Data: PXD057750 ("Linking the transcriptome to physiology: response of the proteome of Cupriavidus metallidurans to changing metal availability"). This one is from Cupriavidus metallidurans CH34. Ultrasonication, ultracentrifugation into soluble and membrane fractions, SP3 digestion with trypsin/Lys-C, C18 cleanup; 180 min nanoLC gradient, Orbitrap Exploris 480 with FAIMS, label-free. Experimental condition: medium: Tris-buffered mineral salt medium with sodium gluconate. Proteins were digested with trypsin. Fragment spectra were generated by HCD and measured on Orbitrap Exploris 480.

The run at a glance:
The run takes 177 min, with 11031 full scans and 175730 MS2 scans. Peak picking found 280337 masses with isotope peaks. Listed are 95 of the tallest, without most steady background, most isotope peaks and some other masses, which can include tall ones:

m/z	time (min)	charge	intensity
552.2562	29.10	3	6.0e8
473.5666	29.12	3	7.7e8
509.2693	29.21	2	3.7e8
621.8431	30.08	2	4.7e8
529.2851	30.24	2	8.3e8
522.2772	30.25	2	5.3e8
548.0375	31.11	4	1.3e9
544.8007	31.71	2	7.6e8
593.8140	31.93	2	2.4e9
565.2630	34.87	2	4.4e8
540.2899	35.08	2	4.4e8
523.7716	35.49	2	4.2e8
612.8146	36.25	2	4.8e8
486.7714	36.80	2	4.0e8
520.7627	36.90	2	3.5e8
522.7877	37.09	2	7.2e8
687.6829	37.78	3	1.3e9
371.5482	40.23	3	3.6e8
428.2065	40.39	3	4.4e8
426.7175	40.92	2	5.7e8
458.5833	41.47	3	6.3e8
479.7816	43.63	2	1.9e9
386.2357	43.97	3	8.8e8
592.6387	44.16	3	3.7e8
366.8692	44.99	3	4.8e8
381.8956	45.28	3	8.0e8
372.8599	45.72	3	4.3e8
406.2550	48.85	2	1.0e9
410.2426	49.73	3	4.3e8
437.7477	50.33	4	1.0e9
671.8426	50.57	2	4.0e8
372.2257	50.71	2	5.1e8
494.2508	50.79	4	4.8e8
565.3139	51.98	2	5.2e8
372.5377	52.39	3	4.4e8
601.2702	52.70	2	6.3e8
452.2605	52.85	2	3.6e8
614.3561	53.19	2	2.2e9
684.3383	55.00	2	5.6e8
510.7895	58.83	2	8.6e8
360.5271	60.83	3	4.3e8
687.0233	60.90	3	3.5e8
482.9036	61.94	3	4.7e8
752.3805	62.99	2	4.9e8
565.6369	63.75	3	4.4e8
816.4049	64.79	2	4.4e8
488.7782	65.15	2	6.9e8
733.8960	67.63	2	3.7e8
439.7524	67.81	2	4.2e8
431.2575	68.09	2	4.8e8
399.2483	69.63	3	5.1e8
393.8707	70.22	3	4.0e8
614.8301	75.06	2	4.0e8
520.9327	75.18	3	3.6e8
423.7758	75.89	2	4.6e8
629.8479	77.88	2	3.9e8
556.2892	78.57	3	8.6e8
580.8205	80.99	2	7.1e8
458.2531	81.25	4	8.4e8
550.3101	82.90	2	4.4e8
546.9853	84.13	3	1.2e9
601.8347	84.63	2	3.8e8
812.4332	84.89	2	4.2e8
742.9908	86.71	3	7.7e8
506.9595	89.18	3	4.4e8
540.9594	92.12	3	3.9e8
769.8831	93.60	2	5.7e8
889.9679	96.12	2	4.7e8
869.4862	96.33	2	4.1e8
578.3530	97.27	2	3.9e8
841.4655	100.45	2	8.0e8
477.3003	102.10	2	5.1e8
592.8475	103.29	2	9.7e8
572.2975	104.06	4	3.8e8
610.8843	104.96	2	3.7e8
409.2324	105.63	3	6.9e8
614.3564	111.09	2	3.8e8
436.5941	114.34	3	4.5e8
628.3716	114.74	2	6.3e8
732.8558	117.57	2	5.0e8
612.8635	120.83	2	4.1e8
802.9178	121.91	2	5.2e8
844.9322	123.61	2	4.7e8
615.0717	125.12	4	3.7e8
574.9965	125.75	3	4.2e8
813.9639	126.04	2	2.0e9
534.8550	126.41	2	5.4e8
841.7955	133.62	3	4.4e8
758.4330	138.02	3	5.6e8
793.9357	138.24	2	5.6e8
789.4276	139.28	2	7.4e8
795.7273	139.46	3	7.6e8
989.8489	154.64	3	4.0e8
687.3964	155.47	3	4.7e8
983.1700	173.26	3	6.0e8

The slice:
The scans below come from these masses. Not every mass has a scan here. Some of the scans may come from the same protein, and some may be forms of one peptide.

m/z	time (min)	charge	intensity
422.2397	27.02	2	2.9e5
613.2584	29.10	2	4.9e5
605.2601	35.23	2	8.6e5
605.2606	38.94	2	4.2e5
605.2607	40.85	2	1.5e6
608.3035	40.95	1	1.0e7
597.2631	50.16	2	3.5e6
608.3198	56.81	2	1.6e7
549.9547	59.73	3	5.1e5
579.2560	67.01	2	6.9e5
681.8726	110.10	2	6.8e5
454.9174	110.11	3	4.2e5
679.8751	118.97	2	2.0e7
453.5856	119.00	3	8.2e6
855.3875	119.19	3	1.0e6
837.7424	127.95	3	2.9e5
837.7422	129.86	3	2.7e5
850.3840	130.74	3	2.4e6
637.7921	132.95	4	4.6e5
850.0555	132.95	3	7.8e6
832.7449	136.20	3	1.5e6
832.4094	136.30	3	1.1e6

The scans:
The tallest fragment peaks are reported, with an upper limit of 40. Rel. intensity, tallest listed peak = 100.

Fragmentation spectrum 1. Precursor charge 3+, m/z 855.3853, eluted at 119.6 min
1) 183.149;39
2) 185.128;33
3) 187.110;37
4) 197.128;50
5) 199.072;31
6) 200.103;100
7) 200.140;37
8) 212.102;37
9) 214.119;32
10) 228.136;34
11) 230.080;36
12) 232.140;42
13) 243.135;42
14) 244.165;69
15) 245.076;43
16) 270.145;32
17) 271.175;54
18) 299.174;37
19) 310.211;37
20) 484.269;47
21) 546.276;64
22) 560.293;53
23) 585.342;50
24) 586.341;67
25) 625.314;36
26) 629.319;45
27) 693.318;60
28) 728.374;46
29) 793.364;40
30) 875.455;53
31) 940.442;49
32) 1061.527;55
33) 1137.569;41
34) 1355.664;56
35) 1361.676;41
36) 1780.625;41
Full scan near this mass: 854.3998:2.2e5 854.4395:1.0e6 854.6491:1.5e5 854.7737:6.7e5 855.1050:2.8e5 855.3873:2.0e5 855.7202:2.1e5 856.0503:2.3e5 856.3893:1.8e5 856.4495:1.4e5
Peptide call: AAGVDEIWC(cam)HSVNDAFVM(ox)GAWGR
Estimated probability: 0.60
Next best: another sequence or form (0.40)
Protein: Glutathione-dependent peroxiredoxin (Rmet_3122, Q1LIN2), if the peptide is right
What each peak is:
- 200.103: b3
- 546.276: y5
- 693.318: y6
- 271.175: a4
- 875.455: y8-CH4SO
- 629.319: y6-CH4SO
- 232.140: y2
- 299.174: b4

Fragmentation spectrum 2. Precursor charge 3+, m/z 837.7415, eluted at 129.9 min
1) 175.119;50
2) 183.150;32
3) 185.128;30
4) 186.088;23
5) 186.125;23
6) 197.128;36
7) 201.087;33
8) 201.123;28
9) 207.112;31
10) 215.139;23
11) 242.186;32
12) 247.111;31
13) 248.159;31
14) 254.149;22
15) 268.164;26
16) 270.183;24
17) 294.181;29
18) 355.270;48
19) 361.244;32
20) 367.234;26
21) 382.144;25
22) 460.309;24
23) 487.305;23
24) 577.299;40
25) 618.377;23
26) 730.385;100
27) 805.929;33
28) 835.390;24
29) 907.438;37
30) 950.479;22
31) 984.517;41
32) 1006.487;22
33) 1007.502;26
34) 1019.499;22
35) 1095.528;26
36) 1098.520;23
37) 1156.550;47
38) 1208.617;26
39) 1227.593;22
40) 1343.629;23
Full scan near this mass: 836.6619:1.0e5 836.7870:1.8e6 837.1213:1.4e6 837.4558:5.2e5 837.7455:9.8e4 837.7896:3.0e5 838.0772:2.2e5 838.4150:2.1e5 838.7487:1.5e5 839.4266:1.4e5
Peptide call: YAM(ox)VVDDGVVTHLFIEEPGEFK
Estimated probability: 0.90
Next best: none found
Protein: Glutathione-dependent peroxiredoxin (Rmet_3122, Q1LIN2)
What each peak is:
- 577.299: y5
- 207.112: a2
- 294.181: y2
- 1095.528: y9
- 1007.502: b18-H2O^2+
- 1208.617: y10
- 382.144: b3
- 835.390: y7

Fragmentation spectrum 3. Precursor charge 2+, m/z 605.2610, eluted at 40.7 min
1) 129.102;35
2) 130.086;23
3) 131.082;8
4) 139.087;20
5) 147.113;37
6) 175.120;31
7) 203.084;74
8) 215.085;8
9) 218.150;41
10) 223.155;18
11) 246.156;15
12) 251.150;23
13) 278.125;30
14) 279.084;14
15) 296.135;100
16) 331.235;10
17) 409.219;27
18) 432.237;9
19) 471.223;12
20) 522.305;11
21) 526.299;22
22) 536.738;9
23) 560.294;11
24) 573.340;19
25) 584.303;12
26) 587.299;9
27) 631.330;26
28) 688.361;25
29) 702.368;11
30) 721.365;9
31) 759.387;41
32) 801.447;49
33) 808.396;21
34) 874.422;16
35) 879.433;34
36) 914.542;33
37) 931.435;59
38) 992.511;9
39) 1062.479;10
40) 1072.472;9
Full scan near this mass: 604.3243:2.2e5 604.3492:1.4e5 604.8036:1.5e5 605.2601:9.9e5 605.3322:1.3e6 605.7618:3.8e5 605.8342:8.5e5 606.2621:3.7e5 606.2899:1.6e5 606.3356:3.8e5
Peptide call: M(ox)MGDGAAQWAR
Estimated probability: 0.90
Next best: MM(ox)GDGAAQWAR (0.05)
Protein: Glutathione-dependent peroxiredoxin (Rmet_3122, Q1LIN2)
What each peak is for the leading candidate:
- 931.435: y9
- 759.387: y7
- 175.120: y1
- 631.330: y5
- 874.422: y8
- 246.156: y2
- 279.084: b2
- 702.368: y6
- 560.294: y4
- 1062.479: y10
- 432.237: y3
- 215.085: b2-CH4SO

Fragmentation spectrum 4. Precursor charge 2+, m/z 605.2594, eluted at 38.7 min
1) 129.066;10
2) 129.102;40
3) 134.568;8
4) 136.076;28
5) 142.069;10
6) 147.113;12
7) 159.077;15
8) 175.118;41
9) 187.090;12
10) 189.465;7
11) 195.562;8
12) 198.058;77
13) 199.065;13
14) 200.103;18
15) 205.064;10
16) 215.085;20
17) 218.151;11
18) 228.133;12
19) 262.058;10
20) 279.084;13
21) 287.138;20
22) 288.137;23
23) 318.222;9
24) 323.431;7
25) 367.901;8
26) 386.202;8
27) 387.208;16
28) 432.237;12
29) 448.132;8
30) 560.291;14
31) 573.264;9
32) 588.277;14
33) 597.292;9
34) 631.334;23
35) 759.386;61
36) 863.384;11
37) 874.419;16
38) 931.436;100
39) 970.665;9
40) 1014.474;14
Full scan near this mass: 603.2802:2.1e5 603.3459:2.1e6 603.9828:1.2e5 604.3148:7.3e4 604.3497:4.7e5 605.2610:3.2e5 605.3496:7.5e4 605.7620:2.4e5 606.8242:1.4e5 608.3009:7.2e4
The same precursor as scan 3, but 2 min earlier. A modification may sit on another residue here, which would move the fragments between the two sites. The peaks in common include scan 3's b2, y1, y3, y4, y5, y7, y8 and y9.
Peptide call: MM(ox)GDGAAQWAR
Estimated probability: 0.70
Next best: M(ox)MGDGAAQWAR (0.30)
Protein: Glutathione-dependent peroxiredoxin (Rmet_3122, Q1LIN2)
What each peak is for the leading candidate:
- 931.436: y9
- 759.386: y7
- 175.118: y1
- 631.334: y5
- 215.085: b2-CH4SO
- 200.103: internal-GAA
- 874.419: y8
- 560.291: y4
- 1014.474: y10-CH4SO
- 279.084: b2
- 432.237: y3
- 573.264: precursor-CH4SO^2+

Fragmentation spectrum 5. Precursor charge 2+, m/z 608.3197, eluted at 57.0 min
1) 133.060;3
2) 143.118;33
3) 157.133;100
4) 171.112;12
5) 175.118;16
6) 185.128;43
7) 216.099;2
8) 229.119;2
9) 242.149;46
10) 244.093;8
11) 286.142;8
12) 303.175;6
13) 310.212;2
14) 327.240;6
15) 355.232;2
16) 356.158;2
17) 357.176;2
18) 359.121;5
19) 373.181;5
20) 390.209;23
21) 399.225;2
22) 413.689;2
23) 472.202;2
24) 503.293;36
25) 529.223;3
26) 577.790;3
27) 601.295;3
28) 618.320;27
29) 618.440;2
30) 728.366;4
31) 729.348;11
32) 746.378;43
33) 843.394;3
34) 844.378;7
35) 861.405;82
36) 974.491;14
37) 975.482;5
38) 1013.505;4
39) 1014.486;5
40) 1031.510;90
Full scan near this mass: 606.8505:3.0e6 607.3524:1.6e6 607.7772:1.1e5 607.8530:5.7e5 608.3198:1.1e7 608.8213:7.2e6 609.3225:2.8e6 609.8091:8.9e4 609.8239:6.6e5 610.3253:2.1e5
Peptide call: ALGLDQDLSQR
Estimated probability: 0.99
Next best: none found
Protein: Glutathione-dependent peroxiredoxin (Rmet_3122, Q1LIN2)
What each peak is:
- 157.133: a2
- 1031.510: y9
- 861.405: y7
- 242.149: b3
- 746.378: y6
- 185.128: b2
- 503.293: y4
- 143.118: internal-LG-CO
- 618.320: y5
- 390.209: y3
- 175.118: y1
- 974.491: y8
- 171.112: internal-LG
- 729.348: y6-NH3
- 244.093: internal-DQ
- 844.378: y7-NH3
- 303.175: y2
- 327.240: a4
- 1014.486: y9-NH3
- 359.121: internal-DQD
- 373.181: y3-NH3
- 728.366: y6-H2O
- 1013.505: y9-H2O
- 843.394: y7-H2O
- 601.295: y5-NH3
- 399.225: internal-LGLD
- 229.119: internal-LD
- 472.202: internal-LDQD
- 357.176: internal-LDQ
- 216.099: internal-SQ
- 355.232: b4

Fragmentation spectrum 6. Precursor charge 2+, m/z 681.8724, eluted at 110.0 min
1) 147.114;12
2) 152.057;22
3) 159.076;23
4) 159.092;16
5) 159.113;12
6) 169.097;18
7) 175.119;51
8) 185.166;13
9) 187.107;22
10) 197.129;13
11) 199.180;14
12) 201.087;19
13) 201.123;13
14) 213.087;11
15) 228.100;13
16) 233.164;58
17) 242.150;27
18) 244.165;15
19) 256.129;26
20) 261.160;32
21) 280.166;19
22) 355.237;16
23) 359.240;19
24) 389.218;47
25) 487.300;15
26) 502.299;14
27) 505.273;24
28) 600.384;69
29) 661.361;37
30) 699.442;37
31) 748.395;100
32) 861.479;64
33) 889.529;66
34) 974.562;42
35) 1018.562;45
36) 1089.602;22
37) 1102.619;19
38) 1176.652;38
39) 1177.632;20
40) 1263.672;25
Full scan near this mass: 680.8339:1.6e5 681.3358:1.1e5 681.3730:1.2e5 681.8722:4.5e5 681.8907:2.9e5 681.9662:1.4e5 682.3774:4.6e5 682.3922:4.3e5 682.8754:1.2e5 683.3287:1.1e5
Peptide call: VSSAEW(kyn)VLQALR
Estimated probability: 0.90
Next best: none found
Protein: Glutathione-dependent peroxiredoxin (Rmet_3122, Q1LIN2)
What each peak is:
- 600.384: y5
- 889.529: y7
- 175.119: y1
- 1018.562: y8
- 1176.652: y10
- 699.442: y6
- 242.150: internal-LQ
- 256.129: b3-H2O
- 1263.672: y11
- 159.076: internal-SA
- 187.107: b2
- 1089.602: y9
- 359.240: y3
- 201.087: internal-AE
- 169.097: b2-H2O
- 159.092: immonium W
- 487.300: y4
- 159.113: a2

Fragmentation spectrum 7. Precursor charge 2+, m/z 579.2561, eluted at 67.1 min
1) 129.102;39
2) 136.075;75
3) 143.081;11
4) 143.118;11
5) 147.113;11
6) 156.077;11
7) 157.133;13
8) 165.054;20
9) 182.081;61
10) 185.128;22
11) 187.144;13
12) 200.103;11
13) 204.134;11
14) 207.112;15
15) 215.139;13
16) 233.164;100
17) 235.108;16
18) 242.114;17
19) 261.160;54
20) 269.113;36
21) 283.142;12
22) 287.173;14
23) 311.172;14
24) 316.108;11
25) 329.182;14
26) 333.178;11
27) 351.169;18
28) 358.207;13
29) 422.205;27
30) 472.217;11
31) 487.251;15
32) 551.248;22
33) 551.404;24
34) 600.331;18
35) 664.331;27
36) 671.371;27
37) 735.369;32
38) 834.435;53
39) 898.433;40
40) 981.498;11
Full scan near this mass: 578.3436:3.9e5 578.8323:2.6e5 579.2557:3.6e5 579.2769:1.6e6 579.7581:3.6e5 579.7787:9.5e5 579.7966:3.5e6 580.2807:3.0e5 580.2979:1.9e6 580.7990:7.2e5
Peptide call: AAGVDEIWC(cam)H
Estimated probability: 0.45
Next best: another sequence or form (0.55)
Protein: Glutathione-dependent peroxiredoxin (Rmet_3122, Q1LIN2), if the peptide is right
What each peak is:
- 143.081: b2
- 316.108: y2
- 200.103: b3
- 156.077: y1

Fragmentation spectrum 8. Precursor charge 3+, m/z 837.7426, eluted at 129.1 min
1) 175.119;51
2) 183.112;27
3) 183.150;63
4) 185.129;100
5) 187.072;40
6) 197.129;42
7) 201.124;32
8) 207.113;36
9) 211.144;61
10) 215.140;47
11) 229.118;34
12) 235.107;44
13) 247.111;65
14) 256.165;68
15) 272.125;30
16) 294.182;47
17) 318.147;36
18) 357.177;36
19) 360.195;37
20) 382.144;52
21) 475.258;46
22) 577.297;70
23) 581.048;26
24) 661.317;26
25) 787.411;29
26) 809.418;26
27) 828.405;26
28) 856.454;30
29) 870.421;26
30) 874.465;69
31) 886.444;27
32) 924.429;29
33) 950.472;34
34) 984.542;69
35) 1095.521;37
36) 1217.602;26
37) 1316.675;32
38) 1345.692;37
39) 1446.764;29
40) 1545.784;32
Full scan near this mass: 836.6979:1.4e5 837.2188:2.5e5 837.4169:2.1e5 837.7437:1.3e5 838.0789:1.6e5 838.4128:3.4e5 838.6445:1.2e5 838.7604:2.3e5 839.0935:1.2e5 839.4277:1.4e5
Same precursor as scan 2. Recurring here: that scan's b3, y2, y5 and y9.
Peptide call: YAM(ox)VVDDGVVTHLFIEEPGEFK
Estimated probability: 0.90
Next best: none found
Protein: Glutathione-dependent peroxiredoxin (Rmet_3122, Q1LIN2)
What each peak is:
- 577.297: y5
- 256.165: internal-GVV
- 382.144: b3
- 294.182: y2
- 235.107: b2
- 1095.521: y9
- 1345.692: y11
- 207.113: a2
- 318.147: internal-AM(ox)V
- 1545.784: y13
- 272.125: internal-DGV

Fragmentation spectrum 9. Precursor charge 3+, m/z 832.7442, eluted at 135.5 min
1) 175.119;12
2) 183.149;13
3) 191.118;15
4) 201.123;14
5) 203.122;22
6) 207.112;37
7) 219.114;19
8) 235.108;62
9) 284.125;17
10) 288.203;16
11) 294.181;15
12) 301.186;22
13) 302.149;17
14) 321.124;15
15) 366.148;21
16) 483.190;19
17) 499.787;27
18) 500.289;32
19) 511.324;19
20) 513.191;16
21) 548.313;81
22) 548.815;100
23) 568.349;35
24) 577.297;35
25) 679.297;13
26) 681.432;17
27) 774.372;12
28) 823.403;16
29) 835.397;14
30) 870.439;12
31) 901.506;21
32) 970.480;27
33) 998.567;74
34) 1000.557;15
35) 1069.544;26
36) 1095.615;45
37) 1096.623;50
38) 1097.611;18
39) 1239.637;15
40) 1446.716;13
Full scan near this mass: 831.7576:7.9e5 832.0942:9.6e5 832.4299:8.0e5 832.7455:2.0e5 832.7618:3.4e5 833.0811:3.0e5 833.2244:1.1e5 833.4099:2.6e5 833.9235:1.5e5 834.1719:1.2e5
Peptide call: YAMVVDDGVVTHLFIEEPGEFK at M+1
Estimated probability: 0.90
Next best: none found
Protein: Glutathione-dependent peroxiredoxin (Rmet_3122, Q1LIN2)
What each peak is:
- 235.108: b2
- 207.112: a2
- 577.297: y5
- 366.148: b3
- 294.181: y2
- 1446.716: y12

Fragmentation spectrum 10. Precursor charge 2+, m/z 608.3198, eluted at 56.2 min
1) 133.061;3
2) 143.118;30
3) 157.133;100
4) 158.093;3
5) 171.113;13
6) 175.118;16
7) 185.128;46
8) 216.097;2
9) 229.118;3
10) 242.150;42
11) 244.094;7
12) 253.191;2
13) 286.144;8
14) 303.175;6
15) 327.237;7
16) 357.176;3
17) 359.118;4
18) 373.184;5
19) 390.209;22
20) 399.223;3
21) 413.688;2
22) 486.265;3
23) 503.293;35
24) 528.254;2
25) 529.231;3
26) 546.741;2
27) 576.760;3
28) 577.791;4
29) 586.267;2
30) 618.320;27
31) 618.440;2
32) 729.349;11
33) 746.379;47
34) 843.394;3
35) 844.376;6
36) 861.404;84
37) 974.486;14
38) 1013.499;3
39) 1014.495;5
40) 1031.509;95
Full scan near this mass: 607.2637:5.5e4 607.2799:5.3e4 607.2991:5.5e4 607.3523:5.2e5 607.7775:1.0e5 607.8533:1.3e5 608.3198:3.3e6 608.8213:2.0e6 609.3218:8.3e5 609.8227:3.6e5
Same precursor as scan 5. The peaks in common include scan 5's y2, y3, y4, y5, y6, y7, y8 and y9.
Peptide call: ALGLDQDLSQR
Estimated probability: 0.99
Next best: none found
Protein: Glutathione-dependent peroxiredoxin (Rmet_3122, Q1LIN2)
What each peak is:
- 157.133: a2
- 1031.509: y9
- 861.404: y7
- 746.379: y6
- 185.128: b2
- 242.150: b3
- 503.293: y4
- 143.118: internal-LG-CO
- 618.320: y5
- 390.209: y3
- 175.118: y1
- 974.486: y8
- 171.113: internal-LG
- 729.349: y6-NH3
- 244.094: internal-DQ
- 844.376: y7-NH3
- 303.175: y2
- 373.184: y3-NH3
- 359.118: internal-DQD
- 399.223: internal-LGLD
- 229.118: internal-LD
- 1013.499: y9-H2O
- 158.093: y1-NH3
- 843.394: y7-H2O
- 357.176: internal-LDQ
- 486.265: y4-NH3
- 216.097: internal-SQ

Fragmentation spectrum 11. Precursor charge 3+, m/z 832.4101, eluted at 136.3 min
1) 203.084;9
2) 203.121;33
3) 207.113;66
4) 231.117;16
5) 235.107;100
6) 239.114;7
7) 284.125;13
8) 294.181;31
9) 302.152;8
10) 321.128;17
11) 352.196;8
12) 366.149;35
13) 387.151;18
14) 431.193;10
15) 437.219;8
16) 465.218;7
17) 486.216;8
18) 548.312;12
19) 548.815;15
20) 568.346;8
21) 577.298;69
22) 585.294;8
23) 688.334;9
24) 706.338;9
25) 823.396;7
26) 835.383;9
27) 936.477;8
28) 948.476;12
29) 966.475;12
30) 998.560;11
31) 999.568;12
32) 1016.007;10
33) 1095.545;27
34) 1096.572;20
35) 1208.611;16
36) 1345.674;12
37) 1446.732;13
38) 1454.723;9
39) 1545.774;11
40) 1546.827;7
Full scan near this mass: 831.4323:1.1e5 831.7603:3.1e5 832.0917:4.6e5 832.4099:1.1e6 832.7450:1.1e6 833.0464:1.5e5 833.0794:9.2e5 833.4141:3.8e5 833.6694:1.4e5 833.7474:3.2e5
Compared with scan 2, this peptide measures about 15.99 Da lighter. Shared peaks include that scan's y2, y5, y7, y9 and y10. Shifted by that mass: that scan's b3 to 366.149.
Peptide call: YAMVVDDGVVTHLFIEEPGEFK
Estimated probability: 0.99
Next best: none found
Protein: Glutathione-dependent peroxiredoxin (Rmet_3122, Q1LIN2)
What each peak is:
- 235.107: b2
- 577.298: y5
- 207.113: a2
- 366.149: b3
- 203.121: internal-MV-CO
- 294.181: y2
- 1095.545: y9
- 387.151: internal-VDDG
- 1208.611: y10
- 231.117: internal-MV
- 284.125: internal-EPG
- 1446.732: y12
- 948.476: y8
- 1345.674: y11
- 966.475: y17^2+
- 1545.774: y13
- 1016.007: y18^2+
- 431.193: internal-PGEF
- 835.383: y7
- 688.334: y6-H2O
- 706.338: y6
- 203.084: internal-AM
- 352.196: internal-THL
- 302.152: internal-AMV
- 437.219: a4
- 239.114: internal-TH
- 465.218: b4

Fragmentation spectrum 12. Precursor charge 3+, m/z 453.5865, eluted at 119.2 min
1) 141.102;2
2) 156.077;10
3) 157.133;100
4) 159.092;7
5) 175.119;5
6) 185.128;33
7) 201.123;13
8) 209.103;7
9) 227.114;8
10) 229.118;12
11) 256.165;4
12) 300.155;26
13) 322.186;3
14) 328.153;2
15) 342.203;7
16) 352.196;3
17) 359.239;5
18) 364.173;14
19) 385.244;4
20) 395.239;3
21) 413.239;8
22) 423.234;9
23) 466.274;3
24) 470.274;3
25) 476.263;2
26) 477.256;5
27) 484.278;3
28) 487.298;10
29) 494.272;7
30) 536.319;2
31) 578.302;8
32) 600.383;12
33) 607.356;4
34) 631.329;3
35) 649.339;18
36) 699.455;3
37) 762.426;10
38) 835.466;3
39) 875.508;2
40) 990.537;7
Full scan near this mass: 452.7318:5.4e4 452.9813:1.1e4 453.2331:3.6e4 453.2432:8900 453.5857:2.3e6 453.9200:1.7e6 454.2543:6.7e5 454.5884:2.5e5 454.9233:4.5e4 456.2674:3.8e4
Against scan 6, this peptide measures about 3.99 Da lighter. Shared peaks include that scan's y1, y3, y4, y5 and y6.
Peptide call: VSSAEWVLQALR
Estimated probability: 0.90
Next best: none found
Protein: Glutathione-dependent peroxiredoxin (Rmet_3122, Q1LIN2)
What each peak is:
- 600.383: y5
- 487.298: y4
- 159.092: immonium W
- 359.239: y3
- 175.119: y1
- 699.455: y6
- 470.274: y4-NH3

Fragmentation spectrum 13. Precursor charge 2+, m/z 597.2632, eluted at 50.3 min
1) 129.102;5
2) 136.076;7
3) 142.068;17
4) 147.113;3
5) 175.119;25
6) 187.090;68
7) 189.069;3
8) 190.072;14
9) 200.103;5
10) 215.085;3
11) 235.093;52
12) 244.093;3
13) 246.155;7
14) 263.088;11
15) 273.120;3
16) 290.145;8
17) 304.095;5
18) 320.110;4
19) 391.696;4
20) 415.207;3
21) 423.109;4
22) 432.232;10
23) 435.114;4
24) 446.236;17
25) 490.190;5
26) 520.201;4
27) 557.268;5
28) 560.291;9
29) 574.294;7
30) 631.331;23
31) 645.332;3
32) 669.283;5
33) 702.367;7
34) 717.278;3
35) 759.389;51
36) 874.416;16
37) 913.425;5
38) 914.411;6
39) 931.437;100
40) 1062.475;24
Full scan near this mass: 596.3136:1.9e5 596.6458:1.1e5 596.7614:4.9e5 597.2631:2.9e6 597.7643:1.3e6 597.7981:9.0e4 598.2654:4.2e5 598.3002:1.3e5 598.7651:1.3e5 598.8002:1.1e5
Against scan 3, the neutral mass is about 16.00 Da lighter. Recurring here: that scan's y3, y4, y5, y6, y7, y8, y9 and y10. Shifted by that mass: scan 3's b2 to 263.088.
Peptide call: MMGDGAAQWAR
Estimated probability: 0.99
Next best: none found
Protein: Glutathione-dependent peroxiredoxin (Rmet_3122, Q1LIN2)
What each peak is:
- 931.437: y9
- 235.093: a2
- 759.389: y7
- 175.119: y1
- 1062.475: y10
- 631.331: y5
- 874.416: y8
- 263.088: b2
- 432.232: y3
- 560.291: y4
- 702.367: y6
- 246.155: y2
- 914.411: y9-NH3
- 304.095: internal-MGD
- 913.425: y9-H2O
- 200.103: internal-AQ
- 320.110: b3
- 415.207: y3-NH3
- 244.093: internal-DGA
- 189.069: internal-MG

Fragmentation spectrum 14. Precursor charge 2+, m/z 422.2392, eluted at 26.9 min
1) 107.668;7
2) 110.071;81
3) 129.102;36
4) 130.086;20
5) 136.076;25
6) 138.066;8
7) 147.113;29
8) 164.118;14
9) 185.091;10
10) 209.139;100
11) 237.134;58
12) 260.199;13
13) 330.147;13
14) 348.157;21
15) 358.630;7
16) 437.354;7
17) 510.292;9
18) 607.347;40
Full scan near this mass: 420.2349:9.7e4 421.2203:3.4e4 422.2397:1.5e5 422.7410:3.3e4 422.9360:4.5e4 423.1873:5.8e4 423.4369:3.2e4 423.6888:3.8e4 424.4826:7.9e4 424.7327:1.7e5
Peptide call: HVPSYLK
Estimated probability: 0.99
Next best: none found
Protein: Glutathione-dependent peroxiredoxin (Rmet_3122, Q1LIN2)
What each peak is:
- 209.139: a2
- 110.071: immonium H
- 237.134: b2
- 607.347: y5
- 129.102: y1-H2O
- 147.113: y1
- 136.076: immonium Y
- 348.157: internal-PSY
- 130.086: y1-NH3
- 330.147: internal-PSY-H2O
- 260.199: y2
- 185.091: internal-PS
- 510.292: y4

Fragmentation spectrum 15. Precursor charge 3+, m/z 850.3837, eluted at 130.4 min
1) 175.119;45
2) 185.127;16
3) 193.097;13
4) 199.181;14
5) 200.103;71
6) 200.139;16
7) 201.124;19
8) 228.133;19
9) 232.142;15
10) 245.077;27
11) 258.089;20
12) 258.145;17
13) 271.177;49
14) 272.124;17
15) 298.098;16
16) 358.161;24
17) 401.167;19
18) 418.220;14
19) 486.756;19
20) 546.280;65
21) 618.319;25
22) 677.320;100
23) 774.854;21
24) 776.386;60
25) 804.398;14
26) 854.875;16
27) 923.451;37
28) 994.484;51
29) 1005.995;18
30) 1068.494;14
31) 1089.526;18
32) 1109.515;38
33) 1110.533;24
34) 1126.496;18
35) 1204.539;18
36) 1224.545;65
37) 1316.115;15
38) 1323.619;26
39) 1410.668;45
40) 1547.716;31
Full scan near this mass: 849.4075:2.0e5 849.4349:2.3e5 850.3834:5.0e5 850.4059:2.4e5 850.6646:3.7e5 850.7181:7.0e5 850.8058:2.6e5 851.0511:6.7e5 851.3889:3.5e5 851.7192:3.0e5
Peptide call: AAGVDEIWC(cam)HSVN(deam)DAFVMGAWGR
Estimated probability: 0.99
Next best: none found
Protein: Glutathione-dependent peroxiredoxin (Rmet_3122, Q1LIN2)
What each peak is:
- 677.320: y6
- 200.103: b3
- 546.280: y5
- 1224.545: y11
- 776.386: y7
- 994.484: y9
- 175.119: y1
- 1410.668: y13
- 1109.515: y10
- 923.451: y8
- 1547.716: y14
- 245.077: internal-DE
- 1323.619: y12
- 358.161: internal-DEI
- 228.133: internal-AGV
- 401.167: internal-GVDE
- 272.124: internal-GVD
- 298.098: internal-C(cam)H
- 232.142: y2
- 418.220: y3
- 1068.494: y18^2+

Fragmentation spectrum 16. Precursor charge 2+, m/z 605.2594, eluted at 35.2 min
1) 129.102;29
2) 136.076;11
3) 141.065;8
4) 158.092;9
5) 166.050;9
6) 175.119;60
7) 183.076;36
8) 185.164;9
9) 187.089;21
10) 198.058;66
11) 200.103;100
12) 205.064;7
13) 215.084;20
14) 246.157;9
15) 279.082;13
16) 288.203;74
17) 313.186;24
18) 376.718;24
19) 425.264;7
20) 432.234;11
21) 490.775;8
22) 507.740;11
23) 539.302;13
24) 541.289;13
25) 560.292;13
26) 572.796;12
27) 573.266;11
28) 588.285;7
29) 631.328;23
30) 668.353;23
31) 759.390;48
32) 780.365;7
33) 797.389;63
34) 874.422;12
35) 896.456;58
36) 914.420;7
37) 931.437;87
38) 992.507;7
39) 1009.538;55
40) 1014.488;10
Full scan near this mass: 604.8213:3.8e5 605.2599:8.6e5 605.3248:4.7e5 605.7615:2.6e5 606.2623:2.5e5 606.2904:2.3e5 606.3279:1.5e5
The same precursor as scan 3, but 5 min earlier. Shared peaks include scan 3's y1, y2, y3, y4, y5, y7, y8 and y9.
Peptide call: M(ox)MGDGAAQWAR
Estimated probability: 0.50
Next best: MM(ox)GDGAAQWAR (0.45)
Protein: Glutathione-dependent peroxiredoxin (Rmet_3122, Q1LIN2)
What each peak is for the leading candidate:
- 200.103: internal-GAA
- 931.437: y9
- 175.119: y1
- 759.390: y7
- 631.328: y5
- 215.084: b2-CH4SO
- 279.082: b2
- 560.292: y4
- 874.422: y8
- 432.234: y3
- 246.157: y2
- 158.092: y1-NH3
- 914.420: y9-NH3

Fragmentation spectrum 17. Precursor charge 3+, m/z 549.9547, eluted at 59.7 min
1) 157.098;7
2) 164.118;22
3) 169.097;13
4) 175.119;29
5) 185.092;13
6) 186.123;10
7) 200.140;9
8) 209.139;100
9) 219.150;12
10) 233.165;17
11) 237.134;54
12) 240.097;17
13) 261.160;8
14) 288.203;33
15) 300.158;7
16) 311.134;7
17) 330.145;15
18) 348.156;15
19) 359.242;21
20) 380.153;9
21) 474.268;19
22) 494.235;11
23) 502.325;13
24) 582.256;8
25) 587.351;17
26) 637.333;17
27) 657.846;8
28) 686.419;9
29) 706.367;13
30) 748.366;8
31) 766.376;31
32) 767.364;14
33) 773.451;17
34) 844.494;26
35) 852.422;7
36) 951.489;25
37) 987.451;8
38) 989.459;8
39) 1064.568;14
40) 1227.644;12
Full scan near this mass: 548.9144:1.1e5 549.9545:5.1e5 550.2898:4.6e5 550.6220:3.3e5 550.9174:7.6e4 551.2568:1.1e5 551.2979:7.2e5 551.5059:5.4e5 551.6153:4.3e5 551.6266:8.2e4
Relative to scan 14, this peptide measures about 804.38 Da heavier. Recurring here: that scan's b2. Moved by the same mass: scan 14's y1 to 951.489 (y7 here), y2 to 1064.568 (y8 here).
Peptide call: HVPSYLK(cam)EYDALR
Estimated probability: 0.90
Next best: none found
Protein: Glutathione-dependent peroxiredoxin (Rmet_3122, Q1LIN2)
What each peak is:
- 209.139: a2
- 237.134: b2
- 288.203: y2
- 766.376: y6
- 175.119: y1
- 951.489: y7
- 359.242: y3
- 474.268: y4
- 637.333: y5
- 348.156: internal-PSY
- 330.145: internal-PSY-H2O
- 1064.568: y8
- 185.092: internal-PS
- 706.367: y11^2+
- 1227.644: y9
- 748.366: y6-H2O
- 657.846: y10^2+
- 300.158: internal-DAL
- 157.098: internal-PS-CO

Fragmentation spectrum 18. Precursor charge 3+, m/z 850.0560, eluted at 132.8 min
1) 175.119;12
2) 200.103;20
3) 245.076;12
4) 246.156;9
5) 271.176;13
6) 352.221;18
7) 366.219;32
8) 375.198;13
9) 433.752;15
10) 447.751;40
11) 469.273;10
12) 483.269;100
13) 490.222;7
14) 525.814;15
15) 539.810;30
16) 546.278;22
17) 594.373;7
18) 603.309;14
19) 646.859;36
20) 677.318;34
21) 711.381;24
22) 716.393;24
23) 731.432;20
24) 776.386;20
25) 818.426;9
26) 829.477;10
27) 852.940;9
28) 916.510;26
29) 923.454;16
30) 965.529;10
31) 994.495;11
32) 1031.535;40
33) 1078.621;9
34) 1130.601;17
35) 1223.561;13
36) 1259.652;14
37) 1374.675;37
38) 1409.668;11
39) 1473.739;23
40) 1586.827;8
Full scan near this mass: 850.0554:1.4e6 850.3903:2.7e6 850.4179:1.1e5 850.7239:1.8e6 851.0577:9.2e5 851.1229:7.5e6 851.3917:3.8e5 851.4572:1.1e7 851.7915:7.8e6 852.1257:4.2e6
Relative to scan 15, this peptide measures about 0.98 Da lighter. Shared peaks include that scan's b3, y1, y5, y6, y7, y8 and y9. Moved by the same mass: that scan's y11 to 1223.561, y13 to 1409.668.
Peptide call: AAGVDEIWC(cam)HSVNDAFVMGAWGR
Estimated probability: 0.90
Next best: none found
Protein: Glutathione-dependent peroxiredoxin (Rmet_3122, Q1LIN2)
What each peak is:
- 677.318: y6
- 546.278: y5
- 776.386: y7
- 200.103: b3
- 923.454: y8
- 1223.561: y11
- 175.119: y1
- 1409.668: y13
- 994.495: y9

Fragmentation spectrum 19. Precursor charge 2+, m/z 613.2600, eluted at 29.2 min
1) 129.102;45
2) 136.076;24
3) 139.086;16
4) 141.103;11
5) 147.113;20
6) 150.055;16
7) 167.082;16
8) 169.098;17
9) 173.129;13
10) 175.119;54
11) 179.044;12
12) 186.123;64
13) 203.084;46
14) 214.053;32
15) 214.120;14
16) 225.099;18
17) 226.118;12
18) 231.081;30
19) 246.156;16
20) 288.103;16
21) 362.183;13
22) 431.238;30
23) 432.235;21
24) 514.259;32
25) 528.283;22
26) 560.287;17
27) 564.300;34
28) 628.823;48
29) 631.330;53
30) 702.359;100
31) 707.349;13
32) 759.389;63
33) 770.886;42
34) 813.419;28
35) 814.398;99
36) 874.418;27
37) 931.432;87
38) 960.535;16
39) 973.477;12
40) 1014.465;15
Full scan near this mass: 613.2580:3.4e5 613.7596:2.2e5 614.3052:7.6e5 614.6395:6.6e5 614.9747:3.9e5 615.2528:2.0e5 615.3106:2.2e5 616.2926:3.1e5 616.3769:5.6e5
Compared with scan 3, this peptide measures about 16.00 Da heavier. Shared peaks include scan 3's y1, y2, y3, y5, y7, y8 and y9.
Peptide call: M(ox)M(ox)GDGAAQWAR
Estimated probability: 0.99
Next best: none found
Protein: Glutathione-dependent peroxiredoxin (Rmet_3122, Q1LIN2)
What each peak is:
- 931.432: y9
- 759.389: y7
- 175.119: y1
- 631.330: y5
- 231.081: b2-CH4SO
- 874.418: y8
- 432.235: y3
- 246.156: y2
- 288.103: b3-CH4SO

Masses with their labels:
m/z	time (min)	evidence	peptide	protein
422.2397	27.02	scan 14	HVPSYLK	Glutathione-dependent peroxiredoxin (Q1LIN2)
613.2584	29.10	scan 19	M(ox)M(ox)GDGAAQWAR	Glutathione-dependent peroxiredoxin (Q1LIN2)
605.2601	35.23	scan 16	M(ox)MGDGAAQWAR (site uncertain)	Glutathione-dependent peroxiredoxin (Q1LIN2)
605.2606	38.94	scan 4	MM(ox)GDGAAQWAR (site uncertain)	Glutathione-dependent peroxiredoxin (Q1LIN2)
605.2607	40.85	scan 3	M(ox)MGDGAAQWAR (site uncertain)	Glutathione-dependent peroxiredoxin (Q1LIN2)
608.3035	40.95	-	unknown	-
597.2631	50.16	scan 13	MMGDGAAQWAR	Glutathione-dependent peroxiredoxin (Q1LIN2)
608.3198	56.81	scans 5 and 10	ALGLDQDLSQR	Glutathione-dependent peroxiredoxin (Q1LIN2)
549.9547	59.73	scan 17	HVPSYLK(cam)EYDALR	Glutathione-dependent peroxiredoxin (Q1LIN2)
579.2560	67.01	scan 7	AAGVDEIWC(cam)H (only a guess)	Glutathione-dependent peroxiredoxin (Q1LIN2), if the peptide is right
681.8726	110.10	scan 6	VSSAEW(kyn)VLQALR	Glutathione-dependent peroxiredoxin (Q1LIN2)
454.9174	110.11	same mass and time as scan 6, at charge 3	VSSAEW(kyn)VLQALR	Glutathione-dependent peroxiredoxin (Q1LIN2)
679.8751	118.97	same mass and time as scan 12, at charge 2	VSSAEWVLQALR	Glutathione-dependent peroxiredoxin (Q1LIN2)
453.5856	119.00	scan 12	VSSAEWVLQALR	Glutathione-dependent peroxiredoxin (Q1LIN2)
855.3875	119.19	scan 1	AAGVDEIWC(cam)HSVNDAFVM(ox)GAWGR (uncertain)	Glutathione-dependent peroxiredoxin (Q1LIN2), if the peptide is right
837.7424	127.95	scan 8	YAM(ox)VVDDGVVTHLFIEEPGEFK	Glutathione-dependent peroxiredoxin (Q1LIN2)
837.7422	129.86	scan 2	YAM(ox)VVDDGVVTHLFIEEPGEFK	Glutathione-dependent peroxiredoxin (Q1LIN2)
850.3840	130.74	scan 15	AAGVDEIWC(cam)HSVN(deam)DAFVMGAWGR	Glutathione-dependent peroxiredoxin (Q1LIN2)
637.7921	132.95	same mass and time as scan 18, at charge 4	AAGVDEIWC(cam)HSVNDAFVMGAWGR	Glutathione-dependent peroxiredoxin (Q1LIN2)
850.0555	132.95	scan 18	AAGVDEIWC(cam)HSVNDAFVMGAWGR	Glutathione-dependent peroxiredoxin (Q1LIN2)
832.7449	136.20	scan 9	YAMVVDDGVVTHLFIEEPGEFK at M+1	Glutathione-dependent peroxiredoxin (Q1LIN2)
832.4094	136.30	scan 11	YAMVVDDGVVTHLFIEEPGEFK	Glutathione-dependent peroxiredoxin (Q1LIN2)

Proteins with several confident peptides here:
- Scans 2, 3, 4, 5, 6, 8, 9, 10, 11, 12, 13, 14, 15, 16, 17, 18 and 19: 7 peptides of Glutathione-dependent peroxiredoxin (Rmet_3122, Q1LIN2). These scans cover residues 59-94, 104-125 and 134-167 of its 168 residues. Scans 1 and 7 may belong here too.